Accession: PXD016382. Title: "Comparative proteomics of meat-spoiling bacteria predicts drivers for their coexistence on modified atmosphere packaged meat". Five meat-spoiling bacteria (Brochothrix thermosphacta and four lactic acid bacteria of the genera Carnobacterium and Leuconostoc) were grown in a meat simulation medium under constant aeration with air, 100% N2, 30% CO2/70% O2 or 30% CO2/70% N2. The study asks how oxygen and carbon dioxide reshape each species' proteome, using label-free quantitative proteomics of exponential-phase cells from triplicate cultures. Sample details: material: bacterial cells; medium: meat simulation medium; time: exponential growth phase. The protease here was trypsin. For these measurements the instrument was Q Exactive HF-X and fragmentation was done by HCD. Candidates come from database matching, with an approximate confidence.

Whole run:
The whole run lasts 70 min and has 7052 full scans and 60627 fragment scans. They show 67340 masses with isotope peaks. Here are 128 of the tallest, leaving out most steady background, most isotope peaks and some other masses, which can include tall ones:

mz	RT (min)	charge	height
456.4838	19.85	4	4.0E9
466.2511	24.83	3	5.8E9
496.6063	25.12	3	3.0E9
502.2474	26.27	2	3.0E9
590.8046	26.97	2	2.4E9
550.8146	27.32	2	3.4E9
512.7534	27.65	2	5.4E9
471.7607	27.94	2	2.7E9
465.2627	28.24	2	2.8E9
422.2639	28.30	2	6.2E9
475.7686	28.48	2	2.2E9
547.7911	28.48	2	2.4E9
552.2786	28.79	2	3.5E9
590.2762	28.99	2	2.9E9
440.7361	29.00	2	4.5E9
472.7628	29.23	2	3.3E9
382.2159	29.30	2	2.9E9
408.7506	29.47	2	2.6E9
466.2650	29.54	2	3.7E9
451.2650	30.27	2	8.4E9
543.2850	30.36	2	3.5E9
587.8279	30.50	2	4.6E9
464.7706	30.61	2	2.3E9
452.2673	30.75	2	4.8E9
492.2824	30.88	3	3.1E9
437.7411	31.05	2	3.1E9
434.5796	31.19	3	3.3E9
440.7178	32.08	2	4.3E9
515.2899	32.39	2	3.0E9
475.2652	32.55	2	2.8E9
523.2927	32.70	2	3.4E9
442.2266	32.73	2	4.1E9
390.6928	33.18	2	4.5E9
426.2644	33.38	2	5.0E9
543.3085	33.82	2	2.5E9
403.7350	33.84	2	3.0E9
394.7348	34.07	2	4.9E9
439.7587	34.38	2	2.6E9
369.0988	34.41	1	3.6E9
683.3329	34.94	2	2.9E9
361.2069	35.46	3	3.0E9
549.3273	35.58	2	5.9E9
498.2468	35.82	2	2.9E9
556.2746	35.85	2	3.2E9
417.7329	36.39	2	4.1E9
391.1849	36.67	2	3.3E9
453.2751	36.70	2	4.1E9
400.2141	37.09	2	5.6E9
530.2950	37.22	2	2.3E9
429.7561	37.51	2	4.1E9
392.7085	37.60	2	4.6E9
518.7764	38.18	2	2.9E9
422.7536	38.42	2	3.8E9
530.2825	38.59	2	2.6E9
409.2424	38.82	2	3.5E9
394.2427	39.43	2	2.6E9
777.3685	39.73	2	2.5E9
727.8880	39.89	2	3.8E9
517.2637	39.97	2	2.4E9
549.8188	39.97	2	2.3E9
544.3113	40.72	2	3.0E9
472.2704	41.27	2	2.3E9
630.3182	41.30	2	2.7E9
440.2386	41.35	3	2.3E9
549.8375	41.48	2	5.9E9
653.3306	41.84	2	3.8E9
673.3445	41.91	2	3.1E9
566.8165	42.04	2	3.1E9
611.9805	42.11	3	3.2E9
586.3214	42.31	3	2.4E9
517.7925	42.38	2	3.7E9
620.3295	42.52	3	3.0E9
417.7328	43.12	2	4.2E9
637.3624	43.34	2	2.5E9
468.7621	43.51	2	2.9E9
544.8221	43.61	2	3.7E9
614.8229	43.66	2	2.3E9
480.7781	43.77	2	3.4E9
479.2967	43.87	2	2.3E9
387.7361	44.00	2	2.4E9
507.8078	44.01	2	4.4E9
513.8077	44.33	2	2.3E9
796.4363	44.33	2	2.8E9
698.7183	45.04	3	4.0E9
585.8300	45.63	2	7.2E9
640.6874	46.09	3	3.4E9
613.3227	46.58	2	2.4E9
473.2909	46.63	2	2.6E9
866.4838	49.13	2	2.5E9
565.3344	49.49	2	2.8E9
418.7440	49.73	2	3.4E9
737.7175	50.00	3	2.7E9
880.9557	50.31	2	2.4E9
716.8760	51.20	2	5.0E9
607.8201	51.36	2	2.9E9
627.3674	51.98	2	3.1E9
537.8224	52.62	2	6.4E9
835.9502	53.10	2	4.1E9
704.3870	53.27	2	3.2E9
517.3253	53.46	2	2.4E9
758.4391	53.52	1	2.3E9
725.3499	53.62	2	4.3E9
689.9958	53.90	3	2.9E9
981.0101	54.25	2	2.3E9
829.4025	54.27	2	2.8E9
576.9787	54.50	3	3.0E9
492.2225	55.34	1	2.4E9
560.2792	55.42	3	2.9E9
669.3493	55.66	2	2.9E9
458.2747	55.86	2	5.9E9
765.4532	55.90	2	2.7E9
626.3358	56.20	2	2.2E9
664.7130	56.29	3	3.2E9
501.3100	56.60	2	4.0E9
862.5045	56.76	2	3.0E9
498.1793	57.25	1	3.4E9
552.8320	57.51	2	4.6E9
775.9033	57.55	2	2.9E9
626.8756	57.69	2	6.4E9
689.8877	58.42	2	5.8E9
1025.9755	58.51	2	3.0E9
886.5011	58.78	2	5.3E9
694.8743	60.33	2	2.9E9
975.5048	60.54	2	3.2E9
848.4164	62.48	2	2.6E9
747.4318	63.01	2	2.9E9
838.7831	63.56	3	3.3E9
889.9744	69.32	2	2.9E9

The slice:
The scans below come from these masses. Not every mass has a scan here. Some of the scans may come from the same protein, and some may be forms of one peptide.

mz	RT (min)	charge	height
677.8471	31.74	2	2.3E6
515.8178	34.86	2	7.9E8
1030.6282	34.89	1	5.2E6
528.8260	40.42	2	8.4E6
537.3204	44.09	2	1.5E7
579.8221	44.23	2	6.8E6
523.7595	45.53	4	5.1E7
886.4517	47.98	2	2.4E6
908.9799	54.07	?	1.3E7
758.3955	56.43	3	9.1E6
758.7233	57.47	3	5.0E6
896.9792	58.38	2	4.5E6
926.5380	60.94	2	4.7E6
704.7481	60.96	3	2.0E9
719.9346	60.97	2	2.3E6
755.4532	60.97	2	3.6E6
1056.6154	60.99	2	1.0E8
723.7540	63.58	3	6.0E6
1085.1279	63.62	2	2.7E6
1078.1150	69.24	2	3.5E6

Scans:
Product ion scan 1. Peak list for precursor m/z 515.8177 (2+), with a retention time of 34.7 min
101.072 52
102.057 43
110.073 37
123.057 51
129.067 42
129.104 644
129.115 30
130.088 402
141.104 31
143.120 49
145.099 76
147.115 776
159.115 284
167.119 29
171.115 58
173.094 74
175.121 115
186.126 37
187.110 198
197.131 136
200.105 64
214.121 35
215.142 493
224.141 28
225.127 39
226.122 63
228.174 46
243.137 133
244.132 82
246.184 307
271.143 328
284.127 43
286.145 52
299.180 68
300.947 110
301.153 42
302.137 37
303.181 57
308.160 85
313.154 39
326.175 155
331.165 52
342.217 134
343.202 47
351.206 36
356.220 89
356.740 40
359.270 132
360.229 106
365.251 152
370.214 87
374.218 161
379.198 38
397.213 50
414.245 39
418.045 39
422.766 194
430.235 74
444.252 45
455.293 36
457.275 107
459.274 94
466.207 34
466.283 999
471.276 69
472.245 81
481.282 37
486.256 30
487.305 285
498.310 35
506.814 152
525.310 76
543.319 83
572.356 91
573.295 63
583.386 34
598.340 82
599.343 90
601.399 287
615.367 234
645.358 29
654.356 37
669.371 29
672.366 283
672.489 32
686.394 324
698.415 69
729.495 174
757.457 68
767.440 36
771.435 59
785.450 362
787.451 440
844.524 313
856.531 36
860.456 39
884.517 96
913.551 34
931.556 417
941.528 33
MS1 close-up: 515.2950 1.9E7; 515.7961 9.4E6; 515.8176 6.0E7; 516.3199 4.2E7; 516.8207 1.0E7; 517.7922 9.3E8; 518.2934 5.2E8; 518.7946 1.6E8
Best hit: VSDKIEIVK (99%)
Marked peaks: 102.057: immonium E, 129.104: y(1)-H2O, 130.088: y(1)-NH3, 147.115: y(1), 159.115: a(2), 187.110: b(2), 228.174: y(2)-H2O, 244.132: int DK, 246.184: y(2), 284.127: b(3)-H2O, 302.137: b(3), 313.154: int SDK-H2O, 331.165: int SDK, 356.220: int IEI, 356.740: y(6)-NH3²⁺, 359.270: y(3), 365.251: y(6)²⁺, 422.766: y(7)²⁺, 430.235: b(4), 444.252: int SDKI, 455.293: int IEIV, 457.275: y(8)-H2O²⁺, 466.283: y(8)²⁺, 506.814: parent-H2O²⁺, 525.310: b(5)-H2O, 543.319: b(5), 583.386: y(5)-H2O, 601.399: y(5), 654.356: b(6)-H2O, 672.366: b(6), 729.495: y(6), 757.457: a(7), 767.440: b(7)-H2O, 785.450: b(7), 844.524: y(7), 884.517: b(8), 913.551: y(8)-H2O, 931.556: y(8)
Likely interfering peptide: EITAQLAQR (2+, m/z 515.30): 175.121: y(1), 243.137: b(2), 303.181: y(2), 374.218: y(3), 487.305: y(4), 615.367: y(5), 787.451: y(7)

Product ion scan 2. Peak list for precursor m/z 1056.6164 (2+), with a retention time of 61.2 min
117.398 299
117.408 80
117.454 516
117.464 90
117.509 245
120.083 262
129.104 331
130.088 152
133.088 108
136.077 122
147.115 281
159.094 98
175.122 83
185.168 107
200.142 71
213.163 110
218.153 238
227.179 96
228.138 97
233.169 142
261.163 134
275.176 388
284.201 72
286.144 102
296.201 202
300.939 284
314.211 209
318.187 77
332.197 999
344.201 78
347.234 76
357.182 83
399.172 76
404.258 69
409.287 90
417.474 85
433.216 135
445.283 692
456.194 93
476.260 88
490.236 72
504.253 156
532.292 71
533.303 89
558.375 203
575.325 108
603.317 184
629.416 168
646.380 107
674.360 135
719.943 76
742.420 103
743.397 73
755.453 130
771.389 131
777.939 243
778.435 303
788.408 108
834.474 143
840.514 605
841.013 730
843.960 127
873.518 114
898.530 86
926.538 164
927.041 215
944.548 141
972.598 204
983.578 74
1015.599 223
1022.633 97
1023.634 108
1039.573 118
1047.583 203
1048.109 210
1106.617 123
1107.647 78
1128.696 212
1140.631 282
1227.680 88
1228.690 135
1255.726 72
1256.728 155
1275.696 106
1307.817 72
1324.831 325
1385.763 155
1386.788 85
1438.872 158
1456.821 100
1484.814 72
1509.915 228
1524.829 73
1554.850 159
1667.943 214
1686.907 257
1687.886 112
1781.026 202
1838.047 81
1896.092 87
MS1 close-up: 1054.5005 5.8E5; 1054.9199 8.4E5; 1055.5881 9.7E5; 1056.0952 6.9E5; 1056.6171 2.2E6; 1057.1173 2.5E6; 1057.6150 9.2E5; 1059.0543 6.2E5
Best hit: FLGDAVANPVRPFVAIIGGAK (99%)
Marked peaks: 120.083: immonium F, 129.104: y(1)-H2O, 130.088: y(1)-NH3, 147.115: y(1), 200.142: y(2)-H2O, 218.153: y(2), 227.179: int II, 228.138: int IGG, 233.169: a(2), 261.163: b(2), 275.176: y(3), 284.201: int VAI, 286.144: int LGD, 318.187: b(3), 332.197: y(4), 344.201: int PFV, 357.182: int LGDA, 433.216: b(4), 445.283: y(5), 476.260: a(5), 504.253: b(5), 558.375: y(6), 575.325: a(6), 603.317: b(6), 629.416: y(7), 674.360: b(7), 719.943: y(14)²⁺, 742.420: b(14)²⁺, 755.453: y(15)²⁺, 771.389: b(8)-NH3, 777.939: b(15)²⁺, 778.435: b(15)²⁺ isotope, 788.408: b(8), 834.474: b(16)²⁺, 840.514: y(17)²⁺, 841.013: y(17)²⁺ isotope, 926.538: y(19)²⁺, 927.041: y(19)²⁺ isotope, 972.598: y(10), 983.578: b(20)²⁺, 1048.109: parent-NH3²⁺, 1128.696: y(11), 1140.631: b(11), 1307.817: y(13)-NH3, 1324.831: y(13), 1438.872: y(14), 1509.915: y(15), 1554.850: b(15), 1667.943: b(16), 1781.026: b(17), 1838.047: b(18)
Likely interfering peptide: GPWDEAAEQIAAGAVLEGTVK (2+, m/z 1056.55): 347.234: y(3), 404.258: y(4), 456.194: b(4), 533.303: y(5), 873.518: y(9), 944.548: y(10), 1456.821: y(15)

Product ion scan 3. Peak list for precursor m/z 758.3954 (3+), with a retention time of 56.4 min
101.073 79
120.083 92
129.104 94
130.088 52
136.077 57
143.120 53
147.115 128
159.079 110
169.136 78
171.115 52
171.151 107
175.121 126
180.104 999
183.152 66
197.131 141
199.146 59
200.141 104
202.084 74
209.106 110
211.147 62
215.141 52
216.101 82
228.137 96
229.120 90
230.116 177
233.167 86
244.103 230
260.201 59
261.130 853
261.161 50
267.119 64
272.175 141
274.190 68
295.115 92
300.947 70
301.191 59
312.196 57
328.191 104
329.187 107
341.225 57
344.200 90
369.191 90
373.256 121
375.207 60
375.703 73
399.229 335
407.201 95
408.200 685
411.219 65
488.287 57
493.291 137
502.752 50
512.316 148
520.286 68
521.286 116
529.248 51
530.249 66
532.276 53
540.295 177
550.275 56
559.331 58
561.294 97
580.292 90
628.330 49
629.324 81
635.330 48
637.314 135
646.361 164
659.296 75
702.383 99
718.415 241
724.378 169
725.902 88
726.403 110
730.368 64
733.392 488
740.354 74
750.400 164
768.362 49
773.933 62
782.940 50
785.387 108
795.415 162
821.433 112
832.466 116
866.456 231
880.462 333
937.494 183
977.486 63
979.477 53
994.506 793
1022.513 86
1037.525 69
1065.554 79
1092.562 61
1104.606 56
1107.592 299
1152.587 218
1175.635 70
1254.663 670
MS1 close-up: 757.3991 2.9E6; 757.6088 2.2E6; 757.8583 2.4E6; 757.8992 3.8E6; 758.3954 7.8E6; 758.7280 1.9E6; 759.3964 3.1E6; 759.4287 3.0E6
Best hit: AHASNVGIASNVSQAAAGFLMEK (99%)
Marked peaks: 101.073: immonium Q, 120.083: immonium F, 129.104: y(1)-H2O, 130.088: y(1)-NH3, 147.115: y(1), 209.106: b(2), 375.703: b(8)²⁺, 407.201: y(3), 411.219: b(9)²⁺, 502.752: b(11)-H2O²⁺, 520.286: y(4), 561.294: b(12)²⁺, 580.292: b(6), 637.314: b(7), 724.378: y(6), 750.400: b(8), 795.415: y(7), 821.433: b(9), 866.456: y(8), 937.494: y(9), 1022.513: b(11), 1065.554: y(10), 1092.562: y(22)-H2O²⁺, 1152.587: y(11)
Likely interfering peptide: IM[Oxidation]FINFSSADVVR (2+, m/z 757.90): 175.121: y(1), 261.130: b(2), 274.190: y(2), 408.200: b(3), 488.287: y(4), 521.286: b(4), 559.331: y(5), 635.330: b(5), 646.361: y(6), 733.392: y(7), 880.462: y(8), 994.506: y(9), 1107.592: y(10), 1254.663: y(11)

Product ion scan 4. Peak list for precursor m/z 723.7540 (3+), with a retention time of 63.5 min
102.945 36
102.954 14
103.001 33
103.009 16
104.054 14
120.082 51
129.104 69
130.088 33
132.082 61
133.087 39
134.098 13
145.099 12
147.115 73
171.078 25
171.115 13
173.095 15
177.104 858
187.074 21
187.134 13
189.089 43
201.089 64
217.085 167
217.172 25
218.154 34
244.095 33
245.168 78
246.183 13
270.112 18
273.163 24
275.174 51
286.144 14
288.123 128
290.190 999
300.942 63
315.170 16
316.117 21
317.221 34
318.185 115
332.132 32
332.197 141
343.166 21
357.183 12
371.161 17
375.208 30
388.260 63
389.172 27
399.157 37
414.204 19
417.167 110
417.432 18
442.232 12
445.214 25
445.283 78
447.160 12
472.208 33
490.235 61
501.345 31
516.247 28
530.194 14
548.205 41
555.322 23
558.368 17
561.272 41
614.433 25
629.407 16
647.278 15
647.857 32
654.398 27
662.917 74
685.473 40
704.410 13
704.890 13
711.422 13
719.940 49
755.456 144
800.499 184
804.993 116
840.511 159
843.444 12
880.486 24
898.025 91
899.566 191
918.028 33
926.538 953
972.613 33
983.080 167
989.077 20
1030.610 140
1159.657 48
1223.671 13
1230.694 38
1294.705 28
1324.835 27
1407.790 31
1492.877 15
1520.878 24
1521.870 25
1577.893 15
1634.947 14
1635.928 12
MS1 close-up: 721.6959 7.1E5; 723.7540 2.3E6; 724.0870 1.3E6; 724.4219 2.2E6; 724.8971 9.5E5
Relative to scan 2, the neutral mass is about 57.02 Da heavier. The peaks in common include scan 2's y(5), y(6), y(7), y(13), y(14)²⁺, y(15)²⁺, y(17)²⁺ and y(19)²⁺. Moved by the same mass: that scan's b(2) to 318.185, b(3) to 375.208, b(4) to 490.235, b(5) to 561.272.
Best hit: [Carbamidomethyl]-FLGDAVANPVRPFVAIIGGAK (85%)
Marked peaks: 120.082: immonium F, 129.104: y(1)-H2O, 130.088: y(1)-NH3, 147.115: y(1), 171.115: int LG, 177.104: a(1), 187.074: int DA, 218.154: y(2), 244.095: int GDA, 275.174: y(3), 286.144: int LGD, 290.190: a(2), 315.170: y(4)-NH3, 318.185: b(2), 332.197: y(4), 343.166: int GDAV, 357.183: int LGDA, 375.208: b(3), 445.283: y(5), 490.235: b(4), 558.368: y(6), 561.272: b(5), 629.407: y(7), 647.857: b(12)²⁺, 654.398: y(13)-NH3²⁺, 662.917: y(13)²⁺, 711.422: y(14)-NH3²⁺, 719.940: y(14)²⁺, 755.456: y(15)²⁺, 804.993: y(16)²⁺, 840.511: y(17)²⁺, 898.025: y(18)²⁺, 918.028: y(19)-NH3²⁺, 926.538: y(19)²⁺, 983.080: y(20)²⁺, 1294.705: b(12), 1324.835: y(13), 1492.877: y(15)-NH3

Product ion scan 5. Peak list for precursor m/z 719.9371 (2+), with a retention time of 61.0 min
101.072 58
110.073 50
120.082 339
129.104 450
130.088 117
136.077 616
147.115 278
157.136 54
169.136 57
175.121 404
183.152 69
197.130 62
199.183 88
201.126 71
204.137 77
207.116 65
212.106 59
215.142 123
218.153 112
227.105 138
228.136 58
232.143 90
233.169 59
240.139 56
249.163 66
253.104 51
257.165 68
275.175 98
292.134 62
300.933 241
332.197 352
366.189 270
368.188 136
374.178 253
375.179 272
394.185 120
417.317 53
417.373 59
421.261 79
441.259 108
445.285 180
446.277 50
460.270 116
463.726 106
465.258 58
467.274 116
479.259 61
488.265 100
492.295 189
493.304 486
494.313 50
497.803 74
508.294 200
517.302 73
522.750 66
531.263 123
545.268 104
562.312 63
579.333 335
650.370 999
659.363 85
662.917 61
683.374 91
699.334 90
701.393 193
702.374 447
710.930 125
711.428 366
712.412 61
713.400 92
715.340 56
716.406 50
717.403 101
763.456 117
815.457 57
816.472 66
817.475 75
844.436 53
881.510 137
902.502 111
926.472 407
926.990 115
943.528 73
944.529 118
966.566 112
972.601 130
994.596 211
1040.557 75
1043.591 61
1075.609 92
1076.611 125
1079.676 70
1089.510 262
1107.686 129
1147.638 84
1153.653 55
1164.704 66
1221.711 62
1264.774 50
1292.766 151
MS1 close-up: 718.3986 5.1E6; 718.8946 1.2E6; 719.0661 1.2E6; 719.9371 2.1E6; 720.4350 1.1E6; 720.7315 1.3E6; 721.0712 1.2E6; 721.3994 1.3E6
Relative to scan 2, this peptide measures about 673.36 Da lighter. The two peak together, so the shorter may have broken off the longer in the ion source. Recurring here: scan 2's y(1), y(2), y(3), y(4), y(5) and y(10). Moved by the same mass, divided by the ion's charge: that scan's b(11) to 467.274 (b(4) here), b(15) to 881.510 (b(8) here), b(15)²⁺ to 441.259 (b(8)²⁺ here), b(16) to 994.596 (b(9) here), b(16)²⁺ to 497.803 (b(9)²⁺ here).
Best hit: NPVRPFVAIIGGAK (99%)
Marked peaks: 120.082: immonium F, 129.104: y(1)-H2O, 130.088: y(1)-NH3, 147.115: y(1), 201.126: y(2)-NH3, 212.106: b(2), 218.153: y(2), 228.136: int IGG, 257.165: y(3)-H2O, 275.175: y(3), 332.197: y(4), 441.259: b(8)²⁺, 445.285: y(5), 467.274: b(4), 497.803: b(9)²⁺, 662.917: y(13)²⁺, 710.930: parent-H2O²⁺, 711.428: parent-NH3²⁺, 881.510: b(8), 972.601: y(10), 994.596: b(9), 1107.686: b(10), 1164.704: b(11), 1264.774: a(13), 1292.766: b(13)

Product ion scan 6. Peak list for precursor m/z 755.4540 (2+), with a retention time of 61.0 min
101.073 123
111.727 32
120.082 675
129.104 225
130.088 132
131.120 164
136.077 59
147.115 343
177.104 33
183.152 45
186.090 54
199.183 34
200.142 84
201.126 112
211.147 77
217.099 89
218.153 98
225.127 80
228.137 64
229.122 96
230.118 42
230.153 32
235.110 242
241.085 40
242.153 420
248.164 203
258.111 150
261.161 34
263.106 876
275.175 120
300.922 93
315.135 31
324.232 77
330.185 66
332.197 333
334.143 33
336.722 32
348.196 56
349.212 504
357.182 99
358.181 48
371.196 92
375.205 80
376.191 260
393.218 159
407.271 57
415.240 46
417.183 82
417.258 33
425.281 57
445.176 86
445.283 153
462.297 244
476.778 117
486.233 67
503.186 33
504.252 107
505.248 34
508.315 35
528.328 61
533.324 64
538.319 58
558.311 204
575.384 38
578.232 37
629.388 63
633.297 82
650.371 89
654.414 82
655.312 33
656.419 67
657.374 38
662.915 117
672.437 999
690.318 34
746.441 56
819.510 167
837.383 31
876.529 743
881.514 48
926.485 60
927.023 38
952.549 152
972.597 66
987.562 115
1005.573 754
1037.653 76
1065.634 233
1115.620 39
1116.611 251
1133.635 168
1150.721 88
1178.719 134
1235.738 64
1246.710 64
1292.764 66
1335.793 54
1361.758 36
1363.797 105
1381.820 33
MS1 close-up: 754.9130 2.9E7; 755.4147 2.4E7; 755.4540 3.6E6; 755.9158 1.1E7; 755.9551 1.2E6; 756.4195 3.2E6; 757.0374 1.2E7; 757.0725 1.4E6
Compared with scan 5, the neutral mass is about 71.03 Da heavier. The two peak together, so the shorter may have broken off the longer in the ion source. Shared peaks include that scan's y(1), y(2), y(3), y(4), y(5), y(10) and y(13)²⁺. Moved by the same mass, divided by the ion's charge: scan 5's b(4) to 538.319 (b(5) here), b(8) to 952.549 (b(9) here), b(8)²⁺ to 476.778 (b(9)²⁺ here), b(9) to 1065.634 (b(10) here), b(9)²⁺ to 533.324 (b(10)²⁺ here).
Best hit: ANPVRPFVAIIGGAK (99%)
Marked peaks: 120.082: immonium F, 129.104: y(1)-H2O, 130.088: y(1)-NH3, 147.115: y(1), 186.090: b(2), 200.142: y(2)-H2O, 201.126: y(2)-NH3, 218.153: y(2), 228.137: int IGG, 275.175: y(3), 332.197: y(4), 415.240: int PFVA, 445.283: y(5), 476.778: b(9)²⁺, 528.328: int PFVAI, 533.324: b(10)²⁺, 538.319: b(5), 662.915: y(13)²⁺, 881.514: b(8), 952.549: b(9), 972.597: y(10), 1065.634: b(10), 1150.721: a(11), 1178.719: b(11), 1235.738: b(12), 1292.764: b(13), 1363.797: b(14)

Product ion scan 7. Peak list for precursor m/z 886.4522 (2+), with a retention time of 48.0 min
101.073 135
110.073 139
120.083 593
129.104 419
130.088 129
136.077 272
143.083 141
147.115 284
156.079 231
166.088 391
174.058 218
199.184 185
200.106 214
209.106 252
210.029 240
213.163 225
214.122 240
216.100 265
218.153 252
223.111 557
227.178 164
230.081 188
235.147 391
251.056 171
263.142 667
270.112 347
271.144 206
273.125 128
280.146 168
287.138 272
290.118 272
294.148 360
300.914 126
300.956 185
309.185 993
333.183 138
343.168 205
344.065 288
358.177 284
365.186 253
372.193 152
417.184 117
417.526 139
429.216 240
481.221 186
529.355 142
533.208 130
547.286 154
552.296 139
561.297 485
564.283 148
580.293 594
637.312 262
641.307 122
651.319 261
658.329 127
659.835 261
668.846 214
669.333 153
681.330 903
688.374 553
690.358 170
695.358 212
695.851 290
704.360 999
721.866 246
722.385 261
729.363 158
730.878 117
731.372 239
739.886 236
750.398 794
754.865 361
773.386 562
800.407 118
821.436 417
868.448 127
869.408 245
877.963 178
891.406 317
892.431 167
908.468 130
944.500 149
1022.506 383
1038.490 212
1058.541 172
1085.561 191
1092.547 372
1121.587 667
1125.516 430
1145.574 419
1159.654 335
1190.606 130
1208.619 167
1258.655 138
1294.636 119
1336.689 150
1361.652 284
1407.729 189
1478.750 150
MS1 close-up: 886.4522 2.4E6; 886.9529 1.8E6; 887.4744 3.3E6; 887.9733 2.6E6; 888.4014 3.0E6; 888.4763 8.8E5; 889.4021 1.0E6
Relative to scan 3, the neutral mass is about 501.27 Da lighter. Shared peaks include scan 3's b(2), b(6), b(7), b(8), b(9), b(11) and b(12)²⁺. Moved by the same mass: that scan's y(6) to 223.111 (y(2) here), y(7) to 294.148 (y(3) here), y(8) to 365.186 (y(4) here), y(10) to 564.283 (y(6) here), y(11) to 651.319 (y(7) here).
Best hit: AHASNVGIASNVSQAAAGF (99%)
Marked peaks: 101.073: immonium Q, 110.073: immonium H, 120.083: immonium F, 166.088: y(1), 200.106: int AAG, 209.106: b(2), 214.122: int AAA, 223.111: y(2), 271.144: int NVG, 273.125: int ASN, 280.146: b(3), 287.138: int SQA, 294.148: y(3), 358.177: int SNVG, 365.186: y(4), 372.193: int ASNV, 429.216: int NVSQ, 481.221: b(5), 552.296: b(12)-H2O²⁺, 561.297: b(12)²⁺, 564.283: y(6), 580.293: b(6), 637.312: b(7), 651.319: y(7), 659.835: b(14)-H2O²⁺, 668.846: b(14)²⁺, 695.358: b(15)-H2O²⁺, 695.851: b(15)-NH3²⁺, 704.360: b(15)²⁺, 730.878: b(16)-H2O²⁺, 731.372: b(16)-NH3²⁺, 739.886: b(16)²⁺, 750.398: b(8), 821.436: b(9), 908.468: b(10), 1022.506: b(11), 1121.587: b(12), 1190.606: b(13)-H2O, 1208.619: b(13), 1336.689: b(14), 1407.729: b(15), 1478.750: b(16)

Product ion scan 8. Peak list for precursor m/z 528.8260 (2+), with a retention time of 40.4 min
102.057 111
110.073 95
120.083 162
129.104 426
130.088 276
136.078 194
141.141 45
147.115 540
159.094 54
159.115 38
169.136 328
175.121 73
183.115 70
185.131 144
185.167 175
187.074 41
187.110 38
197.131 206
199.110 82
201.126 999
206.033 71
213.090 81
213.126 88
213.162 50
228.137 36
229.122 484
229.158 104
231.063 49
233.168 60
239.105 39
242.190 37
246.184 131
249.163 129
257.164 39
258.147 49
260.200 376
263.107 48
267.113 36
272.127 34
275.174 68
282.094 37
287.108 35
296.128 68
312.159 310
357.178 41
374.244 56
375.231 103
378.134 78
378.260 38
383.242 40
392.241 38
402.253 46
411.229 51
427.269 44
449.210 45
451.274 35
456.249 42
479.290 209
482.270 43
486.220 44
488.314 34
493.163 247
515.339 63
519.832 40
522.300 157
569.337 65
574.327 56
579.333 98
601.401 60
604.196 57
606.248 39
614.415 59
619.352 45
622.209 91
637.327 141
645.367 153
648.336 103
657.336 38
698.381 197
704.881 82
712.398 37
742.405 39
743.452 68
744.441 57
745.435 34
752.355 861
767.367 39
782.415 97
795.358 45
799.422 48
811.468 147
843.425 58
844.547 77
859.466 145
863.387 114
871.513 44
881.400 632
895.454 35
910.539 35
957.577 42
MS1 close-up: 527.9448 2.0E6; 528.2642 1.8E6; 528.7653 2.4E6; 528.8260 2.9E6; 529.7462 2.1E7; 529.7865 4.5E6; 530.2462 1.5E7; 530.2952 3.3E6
Best hit: no peptide assigned

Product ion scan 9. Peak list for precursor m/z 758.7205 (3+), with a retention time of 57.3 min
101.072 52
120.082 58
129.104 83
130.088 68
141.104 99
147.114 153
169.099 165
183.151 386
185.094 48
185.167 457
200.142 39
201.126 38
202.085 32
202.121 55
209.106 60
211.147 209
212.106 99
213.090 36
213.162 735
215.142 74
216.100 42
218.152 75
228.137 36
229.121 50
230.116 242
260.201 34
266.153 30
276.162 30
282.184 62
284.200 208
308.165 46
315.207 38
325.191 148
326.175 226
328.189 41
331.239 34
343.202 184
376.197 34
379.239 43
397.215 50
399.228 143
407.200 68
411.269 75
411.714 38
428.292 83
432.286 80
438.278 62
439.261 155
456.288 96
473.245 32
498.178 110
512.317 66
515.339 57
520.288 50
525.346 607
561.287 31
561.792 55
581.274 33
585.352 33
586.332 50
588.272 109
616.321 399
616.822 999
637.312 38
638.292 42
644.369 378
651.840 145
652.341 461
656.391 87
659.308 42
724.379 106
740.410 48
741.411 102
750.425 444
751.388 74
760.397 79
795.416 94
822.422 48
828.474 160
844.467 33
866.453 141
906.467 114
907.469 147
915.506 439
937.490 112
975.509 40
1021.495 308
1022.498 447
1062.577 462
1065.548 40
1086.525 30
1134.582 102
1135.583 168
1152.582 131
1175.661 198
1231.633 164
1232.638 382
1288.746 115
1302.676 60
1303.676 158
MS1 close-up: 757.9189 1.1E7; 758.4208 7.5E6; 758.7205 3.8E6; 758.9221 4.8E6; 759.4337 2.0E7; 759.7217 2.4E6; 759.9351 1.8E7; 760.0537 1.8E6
Compared with scan 3, this peptide measures about 0.98 Da heavier. The peaks in common include that scan's y(3), y(4), y(6), y(7), y(8), y(9), y(10) and y(11). Moved by the same mass, divided by the ion's charge: scan 3's b(6) to 581.274, b(7) to 638.292, b(8) to 751.388, b(8)²⁺ to 376.197, b(9) to 822.422.
Best hit: AHASN[Deamidated]VGIASNVSQAAAGFLMEK (85%)
Marked peaks: 101.072: immonium Q, 120.082: immonium F, 129.104: y(1)-H2O, 130.088: y(1)-NH3, 147.114: y(1), 209.106: b(2), 276.162: y(2), 376.197: b(8)²⁺, 407.200: y(3), 411.714: b(9)²⁺, 520.288: y(4), 561.792: b(12)²⁺, 581.274: b(6), 638.292: b(7), 724.379: y(6), 751.388: b(8), 795.416: y(7), 822.422: b(9), 866.453: y(8), 937.490: y(9), 1065.548: y(10), 1134.582: y(11)-H2O, 1152.582: y(11)

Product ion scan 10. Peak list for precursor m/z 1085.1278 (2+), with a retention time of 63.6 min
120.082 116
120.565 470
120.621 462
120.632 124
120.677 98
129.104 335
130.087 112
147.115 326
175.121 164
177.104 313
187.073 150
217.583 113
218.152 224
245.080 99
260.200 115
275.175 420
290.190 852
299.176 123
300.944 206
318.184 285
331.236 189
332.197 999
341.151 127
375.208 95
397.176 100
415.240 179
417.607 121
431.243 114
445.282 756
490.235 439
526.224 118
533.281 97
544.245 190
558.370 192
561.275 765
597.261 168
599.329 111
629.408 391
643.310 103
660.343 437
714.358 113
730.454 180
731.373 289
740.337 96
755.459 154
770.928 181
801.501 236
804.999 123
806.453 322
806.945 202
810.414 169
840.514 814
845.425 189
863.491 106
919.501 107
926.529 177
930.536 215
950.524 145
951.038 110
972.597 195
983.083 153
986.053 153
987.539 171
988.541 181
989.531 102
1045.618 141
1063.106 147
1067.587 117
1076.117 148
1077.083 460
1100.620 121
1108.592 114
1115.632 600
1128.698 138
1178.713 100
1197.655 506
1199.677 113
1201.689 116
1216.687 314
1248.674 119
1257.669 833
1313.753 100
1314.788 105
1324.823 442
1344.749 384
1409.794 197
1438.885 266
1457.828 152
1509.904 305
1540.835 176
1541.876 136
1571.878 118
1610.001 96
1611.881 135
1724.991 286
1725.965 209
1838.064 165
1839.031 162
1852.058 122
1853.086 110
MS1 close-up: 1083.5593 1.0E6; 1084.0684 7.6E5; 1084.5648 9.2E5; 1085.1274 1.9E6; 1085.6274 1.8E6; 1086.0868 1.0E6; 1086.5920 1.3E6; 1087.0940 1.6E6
The same neutral mass as scan 4, in a different charge state and at about the same time. The peaks in common include scan 4's y(6), y(7), y(13), y(15)²⁺, y(16)²⁺, y(17)²⁺, y(19)²⁺ and y(20)²⁺.
Best hit: [Carbamidomethyl]-FLGDAVANPVRPFVAIIGGAK (70%)
Marked peaks: 120.082: immonium F, 129.104: y(1)-H2O, 130.087: y(1)-NH3, 147.115: y(1), 177.104: a(1), 187.073: int DA, 218.152: y(2), 275.175: y(3), 290.190: a(2), 299.176: int IGGA, 318.184: b(2), 332.197: y(4), 375.208: b(3), 415.240: int PFVA, 445.282: y(5), 490.235: b(4), 533.281: a(5), 558.370: y(6), 561.275: b(5), 599.329: b(11)²⁺, 629.408: y(7), 660.343: b(6), 731.373: b(7), 755.459: y(15)²⁺, 770.928: b(14)²⁺, 804.999: y(16)²⁺, 806.453: b(15)²⁺, 840.514: y(17)²⁺, 845.425: b(8), 926.529: y(19)²⁺, 972.597: y(10), 983.083: y(20)²⁺, 1076.117: parent-H2O²⁺, 1128.698: y(11), 1197.655: b(11), 1324.823: y(13), 1438.885: y(14), 1509.904: y(15), 1540.835: b(14), 1611.881: b(15), 1724.991: b(16), 1838.064: b(17), 1852.058: y(19)

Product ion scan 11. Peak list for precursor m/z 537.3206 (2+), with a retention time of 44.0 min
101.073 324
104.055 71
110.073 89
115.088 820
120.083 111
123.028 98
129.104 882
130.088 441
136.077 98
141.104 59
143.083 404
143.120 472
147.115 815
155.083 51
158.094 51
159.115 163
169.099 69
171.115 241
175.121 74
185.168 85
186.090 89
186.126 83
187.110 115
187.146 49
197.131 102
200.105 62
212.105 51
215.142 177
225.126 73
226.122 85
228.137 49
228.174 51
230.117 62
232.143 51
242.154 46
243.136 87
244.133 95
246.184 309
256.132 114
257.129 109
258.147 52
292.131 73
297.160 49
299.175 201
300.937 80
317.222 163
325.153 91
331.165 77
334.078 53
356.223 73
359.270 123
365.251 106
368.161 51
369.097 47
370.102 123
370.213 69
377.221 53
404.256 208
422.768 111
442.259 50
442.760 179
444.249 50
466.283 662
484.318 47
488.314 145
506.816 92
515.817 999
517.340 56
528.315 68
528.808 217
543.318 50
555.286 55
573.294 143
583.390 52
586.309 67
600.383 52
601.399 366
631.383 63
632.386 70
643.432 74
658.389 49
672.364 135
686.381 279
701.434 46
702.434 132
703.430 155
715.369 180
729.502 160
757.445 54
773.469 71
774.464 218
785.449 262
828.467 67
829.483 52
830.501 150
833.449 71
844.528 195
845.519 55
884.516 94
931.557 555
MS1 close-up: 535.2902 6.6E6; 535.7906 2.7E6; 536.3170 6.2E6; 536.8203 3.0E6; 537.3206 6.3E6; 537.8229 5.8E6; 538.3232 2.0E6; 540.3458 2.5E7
Against scan 1, the neutral mass is about 43.01 Da heavier. Recurring here: scan 1's y(3), y(5), y(6), y(6)²⁺, y(7), y(7)²⁺, y(8) and y(8)²⁺. Shifted by that mass: scan 1's b(2) to 230.117, b(6) to 715.369.
Best hit: [Carbamyl]-VSDKIEIVK (90%)
Marked peaks: 115.088: a(1), 129.104: y(1)-H2O, 130.088: y(1)-NH3, 143.083: b(1), 147.115: y(1), 212.105: b(2)-H2O, 228.174: y(2)-H2O, 230.117: b(2), 246.184: y(2), 331.165: int SDK, 356.223: int IEI, 359.270: y(3), 365.251: y(6)²⁺, 422.768: y(7)²⁺, 444.249: int SDKI, 466.283: y(8)²⁺, 484.318: int KIEI, 488.314: y(4), 528.315: parent-H2O²⁺, 528.808: parent-NH3²⁺, 583.390: y(5)-H2O, 601.399: y(5), 715.369: b(6), 729.502: y(6), 844.528: y(7), 931.557: y(8)

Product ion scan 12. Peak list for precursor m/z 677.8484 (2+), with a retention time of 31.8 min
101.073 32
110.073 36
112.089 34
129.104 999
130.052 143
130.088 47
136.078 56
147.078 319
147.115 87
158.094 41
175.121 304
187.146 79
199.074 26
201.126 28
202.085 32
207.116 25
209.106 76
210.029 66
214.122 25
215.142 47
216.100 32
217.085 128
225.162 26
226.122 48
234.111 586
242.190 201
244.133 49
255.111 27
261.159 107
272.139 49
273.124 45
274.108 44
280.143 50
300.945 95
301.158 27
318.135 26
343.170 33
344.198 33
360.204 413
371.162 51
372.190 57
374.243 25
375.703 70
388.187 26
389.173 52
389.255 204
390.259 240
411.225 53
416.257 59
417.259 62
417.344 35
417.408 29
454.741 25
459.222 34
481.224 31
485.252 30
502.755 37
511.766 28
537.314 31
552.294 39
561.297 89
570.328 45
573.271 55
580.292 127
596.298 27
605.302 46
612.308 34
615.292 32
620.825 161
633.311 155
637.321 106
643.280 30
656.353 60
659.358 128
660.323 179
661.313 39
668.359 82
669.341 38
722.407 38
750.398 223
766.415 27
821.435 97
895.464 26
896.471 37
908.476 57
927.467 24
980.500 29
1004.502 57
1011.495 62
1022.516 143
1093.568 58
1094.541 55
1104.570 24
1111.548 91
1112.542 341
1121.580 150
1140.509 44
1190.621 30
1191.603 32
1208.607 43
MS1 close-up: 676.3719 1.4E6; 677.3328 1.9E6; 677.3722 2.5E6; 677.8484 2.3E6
Against scan 7, the neutral mass is about 417.21 Da lighter. Recurring here: scan 7's b(7), b(8), b(9), b(10), b(11), b(12), b(12)²⁺ and b(13). Moved by the same mass: scan 7's y(6) to 147.078 (y(1) here), y(7) to 234.111 (y(2) here).
Best hit: AHASNVGIASNVSQ (99%)
Marked peaks: 101.073: immonium Q, 110.073: immonium H, 130.052: y(1)-NH3, 147.078: y(1), 209.106: b(2), 216.100: y(2)-H2O, 217.085: y(2)-NH3, 234.111: y(2), 255.111: int ASN-H2O, 273.124: int ASN, 280.143: b(3), 372.190: int ASNV, 375.703: b(8)²⁺, 388.187: int SNVS, 411.225: b(9)²⁺, 454.741: b(10)²⁺, 481.224: b(5), 502.755: b(11)-H2O²⁺, 511.766: b(11)²⁺, 552.294: b(12)-H2O²⁺, 561.297: b(12)²⁺, 580.292: b(6), 596.298: b(13)-NH3²⁺, 605.302: y(6), 637.321: b(7), 669.341: parent-NH3²⁺, 722.407: a(8), 750.398: b(8), 821.435: b(9), 908.476: b(10), 1004.502: b(11)-H2O, 1022.516: b(11), 1104.570: b(12)-NH3, 1121.580: b(12), 1190.621: b(13)-H2O, 1191.603: b(13)-NH3, 1208.607: b(13)

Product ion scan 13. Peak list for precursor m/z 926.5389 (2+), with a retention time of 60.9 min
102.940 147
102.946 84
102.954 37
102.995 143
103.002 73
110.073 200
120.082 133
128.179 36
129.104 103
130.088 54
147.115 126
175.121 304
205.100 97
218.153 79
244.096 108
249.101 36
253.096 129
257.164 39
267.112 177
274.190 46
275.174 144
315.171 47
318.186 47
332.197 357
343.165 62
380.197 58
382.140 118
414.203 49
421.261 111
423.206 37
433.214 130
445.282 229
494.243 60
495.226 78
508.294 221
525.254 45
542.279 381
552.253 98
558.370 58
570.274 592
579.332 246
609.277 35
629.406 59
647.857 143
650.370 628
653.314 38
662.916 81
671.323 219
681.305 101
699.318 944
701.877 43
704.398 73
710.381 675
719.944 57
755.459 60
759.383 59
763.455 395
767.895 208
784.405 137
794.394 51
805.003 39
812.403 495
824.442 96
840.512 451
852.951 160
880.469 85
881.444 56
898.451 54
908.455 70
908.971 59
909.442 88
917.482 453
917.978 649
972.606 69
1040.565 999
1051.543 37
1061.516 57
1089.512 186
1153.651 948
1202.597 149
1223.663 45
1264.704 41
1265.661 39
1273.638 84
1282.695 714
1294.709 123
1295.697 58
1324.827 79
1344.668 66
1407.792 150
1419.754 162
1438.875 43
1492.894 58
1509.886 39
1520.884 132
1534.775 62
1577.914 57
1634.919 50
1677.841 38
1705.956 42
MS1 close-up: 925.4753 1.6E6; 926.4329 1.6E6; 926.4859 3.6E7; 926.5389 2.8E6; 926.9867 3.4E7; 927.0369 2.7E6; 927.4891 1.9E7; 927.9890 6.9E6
Against scan 2, this peptide measures about 260.15 Da lighter. Recurring here: that scan's y(6), y(7), y(10), y(13), y(14), y(14)²⁺, y(15)²⁺ and y(17)²⁺. Moved by the same mass: that scan's b(5) to 244.096 (b(3) here), b(6) to 343.165 (b(4) here), b(7) to 414.203 (b(5) here), b(11) to 880.469 (b(9) here), b(15) to 1294.709 (b(13) here).
Best hit: GDAVANPVRPFVAIIGGAK (99%)
Marked peaks: 120.082: immonium F, 129.104: y(1)-H2O, 130.088: y(1)-NH3, 147.115: y(1), 218.153: y(2), 244.096: b(3), 257.164: y(3)-H2O, 275.174: y(3), 315.171: y(4)-NH3, 332.197: y(4), 343.165: b(4), 414.203: b(5), 445.282: y(5), 558.370: y(6), 629.406: y(7), 647.857: b(13)²⁺, 662.916: y(13)²⁺, 704.398: b(14)²⁺, 719.944: y(14)²⁺, 755.459: y(15)²⁺, 840.512: y(17)²⁺, 880.469: b(9), 972.606: y(10), 1223.663: b(12), 1294.709: b(13), 1324.827: y(13), 1407.792: b(14), 1438.875: y(14), 1492.894: y(15)-NH3, 1520.884: b(15), 1577.914: b(16), 1634.919: b(17), 1705.956: b(18)

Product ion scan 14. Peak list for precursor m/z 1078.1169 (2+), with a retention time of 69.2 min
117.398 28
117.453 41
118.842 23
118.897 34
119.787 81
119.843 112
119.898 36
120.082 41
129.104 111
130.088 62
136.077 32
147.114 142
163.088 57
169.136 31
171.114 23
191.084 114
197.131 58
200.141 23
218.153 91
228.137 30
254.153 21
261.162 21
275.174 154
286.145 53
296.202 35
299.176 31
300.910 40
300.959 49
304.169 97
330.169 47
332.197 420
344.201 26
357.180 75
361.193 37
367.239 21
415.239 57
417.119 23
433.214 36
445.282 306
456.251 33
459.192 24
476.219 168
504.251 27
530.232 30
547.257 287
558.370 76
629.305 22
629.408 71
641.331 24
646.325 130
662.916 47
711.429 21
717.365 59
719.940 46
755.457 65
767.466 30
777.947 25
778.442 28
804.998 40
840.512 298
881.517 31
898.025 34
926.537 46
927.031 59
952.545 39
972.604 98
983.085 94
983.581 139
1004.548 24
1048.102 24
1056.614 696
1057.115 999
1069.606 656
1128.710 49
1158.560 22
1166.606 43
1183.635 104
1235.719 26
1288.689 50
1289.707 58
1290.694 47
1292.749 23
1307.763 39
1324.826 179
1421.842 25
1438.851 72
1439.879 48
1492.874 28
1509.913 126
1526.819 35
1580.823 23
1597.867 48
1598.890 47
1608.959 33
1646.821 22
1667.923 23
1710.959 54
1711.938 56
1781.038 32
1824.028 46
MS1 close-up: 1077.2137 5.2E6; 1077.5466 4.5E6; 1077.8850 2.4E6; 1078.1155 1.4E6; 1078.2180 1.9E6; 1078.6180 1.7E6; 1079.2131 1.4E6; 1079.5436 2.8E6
Against scan 2, this peptide measures about 43.00 Da heavier. Shared peaks include that scan's y(10), y(11), y(13), y(14)²⁺, y(15), y(15)²⁺, y(17)²⁺ and y(19)²⁺. Shifted by that mass: that scan's b(2) to 304.169, b(3) to 361.193, b(4) to 476.219, b(5) to 547.257, b(6) to 646.325.
Best hit: [Carbamyl]-FLGDAVANPVRPFVAIIGGAK (85%)
Marked peaks: 120.082: immonium F, 129.104: y(1)-H2O, 130.088: y(1)-NH3, 147.114: y(1), 163.088: a(1), 169.136: int PV-CO, 171.114: int LG, 191.084: b(1), 197.131: int PV, 200.141: y(2)-H2O, 218.153: y(2), 228.137: int IGG, 275.174: y(3), 286.145: int LGD, 299.176: int IGGA, 304.169: b(2), 332.197: y(4), 344.201: int PFV, 357.180: int LGDA, 361.193: b(3), 415.239: int PFVA, 445.282: y(5), 476.219: b(4), 547.257: b(5), 558.370: y(6), 629.408: y(7), 646.325: b(6), 662.916: y(13)²⁺, 711.429: y(14)-NH3²⁺, 717.365: b(7), 719.940: y(14)²⁺, 755.457: y(15)²⁺, 804.998: y(16)²⁺, 840.512: y(17)²⁺, 898.025: y(18)²⁺, 926.537: y(19)²⁺, 927.031: y(19)²⁺ isotope, 972.604: y(10), 983.085: y(20)²⁺, 983.581: y(20)²⁺ isotope, 1069.606: parent-NH3²⁺, 1128.710: y(11), 1166.606: b(11)-NH3, 1183.635: b(11), 1324.826: y(13), 1421.842: y(14)-NH3, 1492.874: y(15)-NH3, 1509.913: y(15), 1526.819: b(14), 1597.867: b(15), 1710.959: b(16), 1824.028: b(17)

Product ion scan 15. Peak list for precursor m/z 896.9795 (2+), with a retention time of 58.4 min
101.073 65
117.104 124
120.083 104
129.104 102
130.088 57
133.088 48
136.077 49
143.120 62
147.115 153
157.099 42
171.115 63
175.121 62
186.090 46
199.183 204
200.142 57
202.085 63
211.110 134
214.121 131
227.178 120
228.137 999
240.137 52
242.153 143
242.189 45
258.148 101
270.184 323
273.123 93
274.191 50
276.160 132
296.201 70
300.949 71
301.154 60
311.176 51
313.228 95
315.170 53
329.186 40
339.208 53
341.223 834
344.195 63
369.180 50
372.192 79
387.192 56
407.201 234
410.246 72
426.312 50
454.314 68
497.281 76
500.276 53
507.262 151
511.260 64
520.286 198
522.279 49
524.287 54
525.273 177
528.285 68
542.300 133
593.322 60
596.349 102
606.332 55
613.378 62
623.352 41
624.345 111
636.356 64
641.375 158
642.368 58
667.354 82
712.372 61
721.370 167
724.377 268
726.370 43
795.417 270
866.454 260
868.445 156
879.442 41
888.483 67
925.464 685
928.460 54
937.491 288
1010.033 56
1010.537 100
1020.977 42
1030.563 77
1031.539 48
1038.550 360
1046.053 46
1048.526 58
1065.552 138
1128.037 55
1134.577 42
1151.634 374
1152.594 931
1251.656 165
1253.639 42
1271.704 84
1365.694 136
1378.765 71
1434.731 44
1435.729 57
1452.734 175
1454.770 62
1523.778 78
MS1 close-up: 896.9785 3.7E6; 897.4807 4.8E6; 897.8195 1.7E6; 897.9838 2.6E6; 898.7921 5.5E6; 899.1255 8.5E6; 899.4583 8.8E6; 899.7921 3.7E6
Relative to scan 3, this peptide measures about 480.22 Da lighter. The peaks in common include scan 3's y(3), y(4), y(6), y(7), y(8), y(9), y(10) and y(11). Moved by the same mass: scan 3's b(7) to 157.099 (b(2) here), b(8) to 270.184 (b(3) here), b(11) to 542.300 (b(6) here).
Best hit: VGIASNVSQAAAGFLMEK (99%)
Marked peaks: 101.073: immonium Q, 120.083: immonium F, 129.104: a(2), 130.088: y(1)-NH3, 143.120: int GI-CO, 147.115: y(1), 157.099: b(2), 171.115: int GI, 202.085: int SN, 214.121: int NV, 242.153: int GIA, 242.189: a(3), 258.148: y(2)-H2O, 270.184: b(3), 273.123: int ASN, 276.160: y(2), 301.154: int SNV, 313.228: a(4), 315.170: int VSQ, 329.186: int GIAS, 341.223: b(4), 372.192: int ASNV, 407.201: y(3), 410.246: b(5)-H2O, 520.286: y(4), 524.287: b(6)-H2O, 525.273: b(6)-NH3, 542.300: b(6), 613.378: a(7), 624.345: b(7)-NH3, 641.375: b(7), 667.354: y(5), 724.377: y(6), 795.417: y(7), 866.454: y(8), 937.491: y(9), 1048.526: y(10)-NH3, 1065.552: y(10), 1134.577: y(11)-H2O, 1152.594: y(11), 1251.656: y(12), 1365.694: y(13), 1434.731: y(14)-H2O, 1435.729: y(14)-H2O isotope, 1452.734: y(14), 1523.778: y(15)

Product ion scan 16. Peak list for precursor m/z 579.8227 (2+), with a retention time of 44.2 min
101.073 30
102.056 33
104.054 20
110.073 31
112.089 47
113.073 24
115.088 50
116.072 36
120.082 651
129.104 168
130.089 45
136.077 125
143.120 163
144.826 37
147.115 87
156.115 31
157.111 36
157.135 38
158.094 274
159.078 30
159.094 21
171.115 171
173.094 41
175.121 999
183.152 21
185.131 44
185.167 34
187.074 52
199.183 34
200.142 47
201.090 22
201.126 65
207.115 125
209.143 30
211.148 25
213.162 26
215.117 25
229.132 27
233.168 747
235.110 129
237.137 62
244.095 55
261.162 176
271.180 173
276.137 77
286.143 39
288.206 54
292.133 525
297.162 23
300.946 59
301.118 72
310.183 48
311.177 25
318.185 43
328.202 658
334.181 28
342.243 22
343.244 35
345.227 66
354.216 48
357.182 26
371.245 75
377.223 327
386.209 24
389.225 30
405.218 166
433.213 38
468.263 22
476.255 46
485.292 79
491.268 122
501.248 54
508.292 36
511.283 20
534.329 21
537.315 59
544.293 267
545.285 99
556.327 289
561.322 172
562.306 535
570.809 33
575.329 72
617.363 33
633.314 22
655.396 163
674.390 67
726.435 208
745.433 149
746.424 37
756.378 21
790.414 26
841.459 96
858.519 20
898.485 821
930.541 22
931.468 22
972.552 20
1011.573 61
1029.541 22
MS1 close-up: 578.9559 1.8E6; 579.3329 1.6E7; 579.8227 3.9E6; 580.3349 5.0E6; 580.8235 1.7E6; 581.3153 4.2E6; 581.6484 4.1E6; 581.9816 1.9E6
Against scan 2, this peptide measures about 953.59 Da lighter. Shared peaks include that scan's b(2), b(3) and b(4). Moved by the same mass: scan 2's y(13) to 371.245 (y(3) here), y(14) to 485.292 (y(4) here), y(15) to 556.327 (y(5) here).
Best hit: FLGDAVANPVR (99%)
Marked peaks: 112.089: immonium R-NH3, 120.082: immonium F, 143.120: int LG-CO, 157.111: y(1)-H2O, 158.094: y(1)-NH3, 159.078: int DA-CO, 171.115: int LG, 175.121: y(1), 187.074: int DA, 233.168: a(2), 244.095: int GDA, 261.162: b(2), 286.143: int LGD, 311.177: int NPV, 318.185: b(3), 328.202: y(6)²⁺, 354.216: y(3)-NH3, 357.182: int LGDA, 371.245: y(3), 405.218: a(4), 433.213: b(4), 468.263: y(4)-NH3, 485.292: y(4), 556.327: y(5), 655.396: y(6), 726.435: y(7), 841.459: y(8), 898.485: y(9), 1011.573: y(10)

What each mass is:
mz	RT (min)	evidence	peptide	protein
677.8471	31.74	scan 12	AHASNVGIASNVSQ	pgk
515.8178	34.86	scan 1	VSDKIEIVK	pgk
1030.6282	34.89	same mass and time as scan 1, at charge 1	VSDKIEIVK	pgk
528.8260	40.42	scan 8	unknown	-
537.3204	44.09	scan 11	[Carbamyl]-VSDKIEIVK	pgk
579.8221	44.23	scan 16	FLGDAVANPVR	pgk
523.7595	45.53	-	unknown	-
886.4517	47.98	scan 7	AHASNVGIASNVSQAAAGF	pgk
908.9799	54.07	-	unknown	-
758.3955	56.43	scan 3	AHASNVGIASNVSQAAAGFLMEK	pgk
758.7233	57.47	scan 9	AHASN[Deamidated]VGIASNVSQAAAGFLMEK	pgk
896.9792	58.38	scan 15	VGIASNVSQAAAGFLMEK	pgk
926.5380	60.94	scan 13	GDAVANPVRPFVAIIGGAK	pgk
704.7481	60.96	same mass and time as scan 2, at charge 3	FLGDAVANPVRPFVAIIGGAK	pgk
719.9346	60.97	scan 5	NPVRPFVAIIGGAK	pgk
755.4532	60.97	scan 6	ANPVRPFVAIIGGAK	pgk
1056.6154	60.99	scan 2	FLGDAVANPVRPFVAIIGGAK	pgk
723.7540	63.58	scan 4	[Carbamidomethyl]-FLGDAVANPVRPFVAIIGGAK	pgk
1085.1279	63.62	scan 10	[Carbamidomethyl]-FLGDAVANPVRPFVAIIGGAK (uncertain)	pgk, if the peptide is right
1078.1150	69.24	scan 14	[Carbamyl]-FLGDAVANPVRPFVAIIGGAK	pgk

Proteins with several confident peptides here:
- Scans 1, 2, 3, 4, 5, 6, 7, 9, 11, 12, 13, 14, 15 and 16: 10 peptides of Phosphoglycerate kinase (pgk, A0AB35G0F9). These scans cover residues 162-184 and 188-217 of its 405 residues. Scan 10 may belong here too.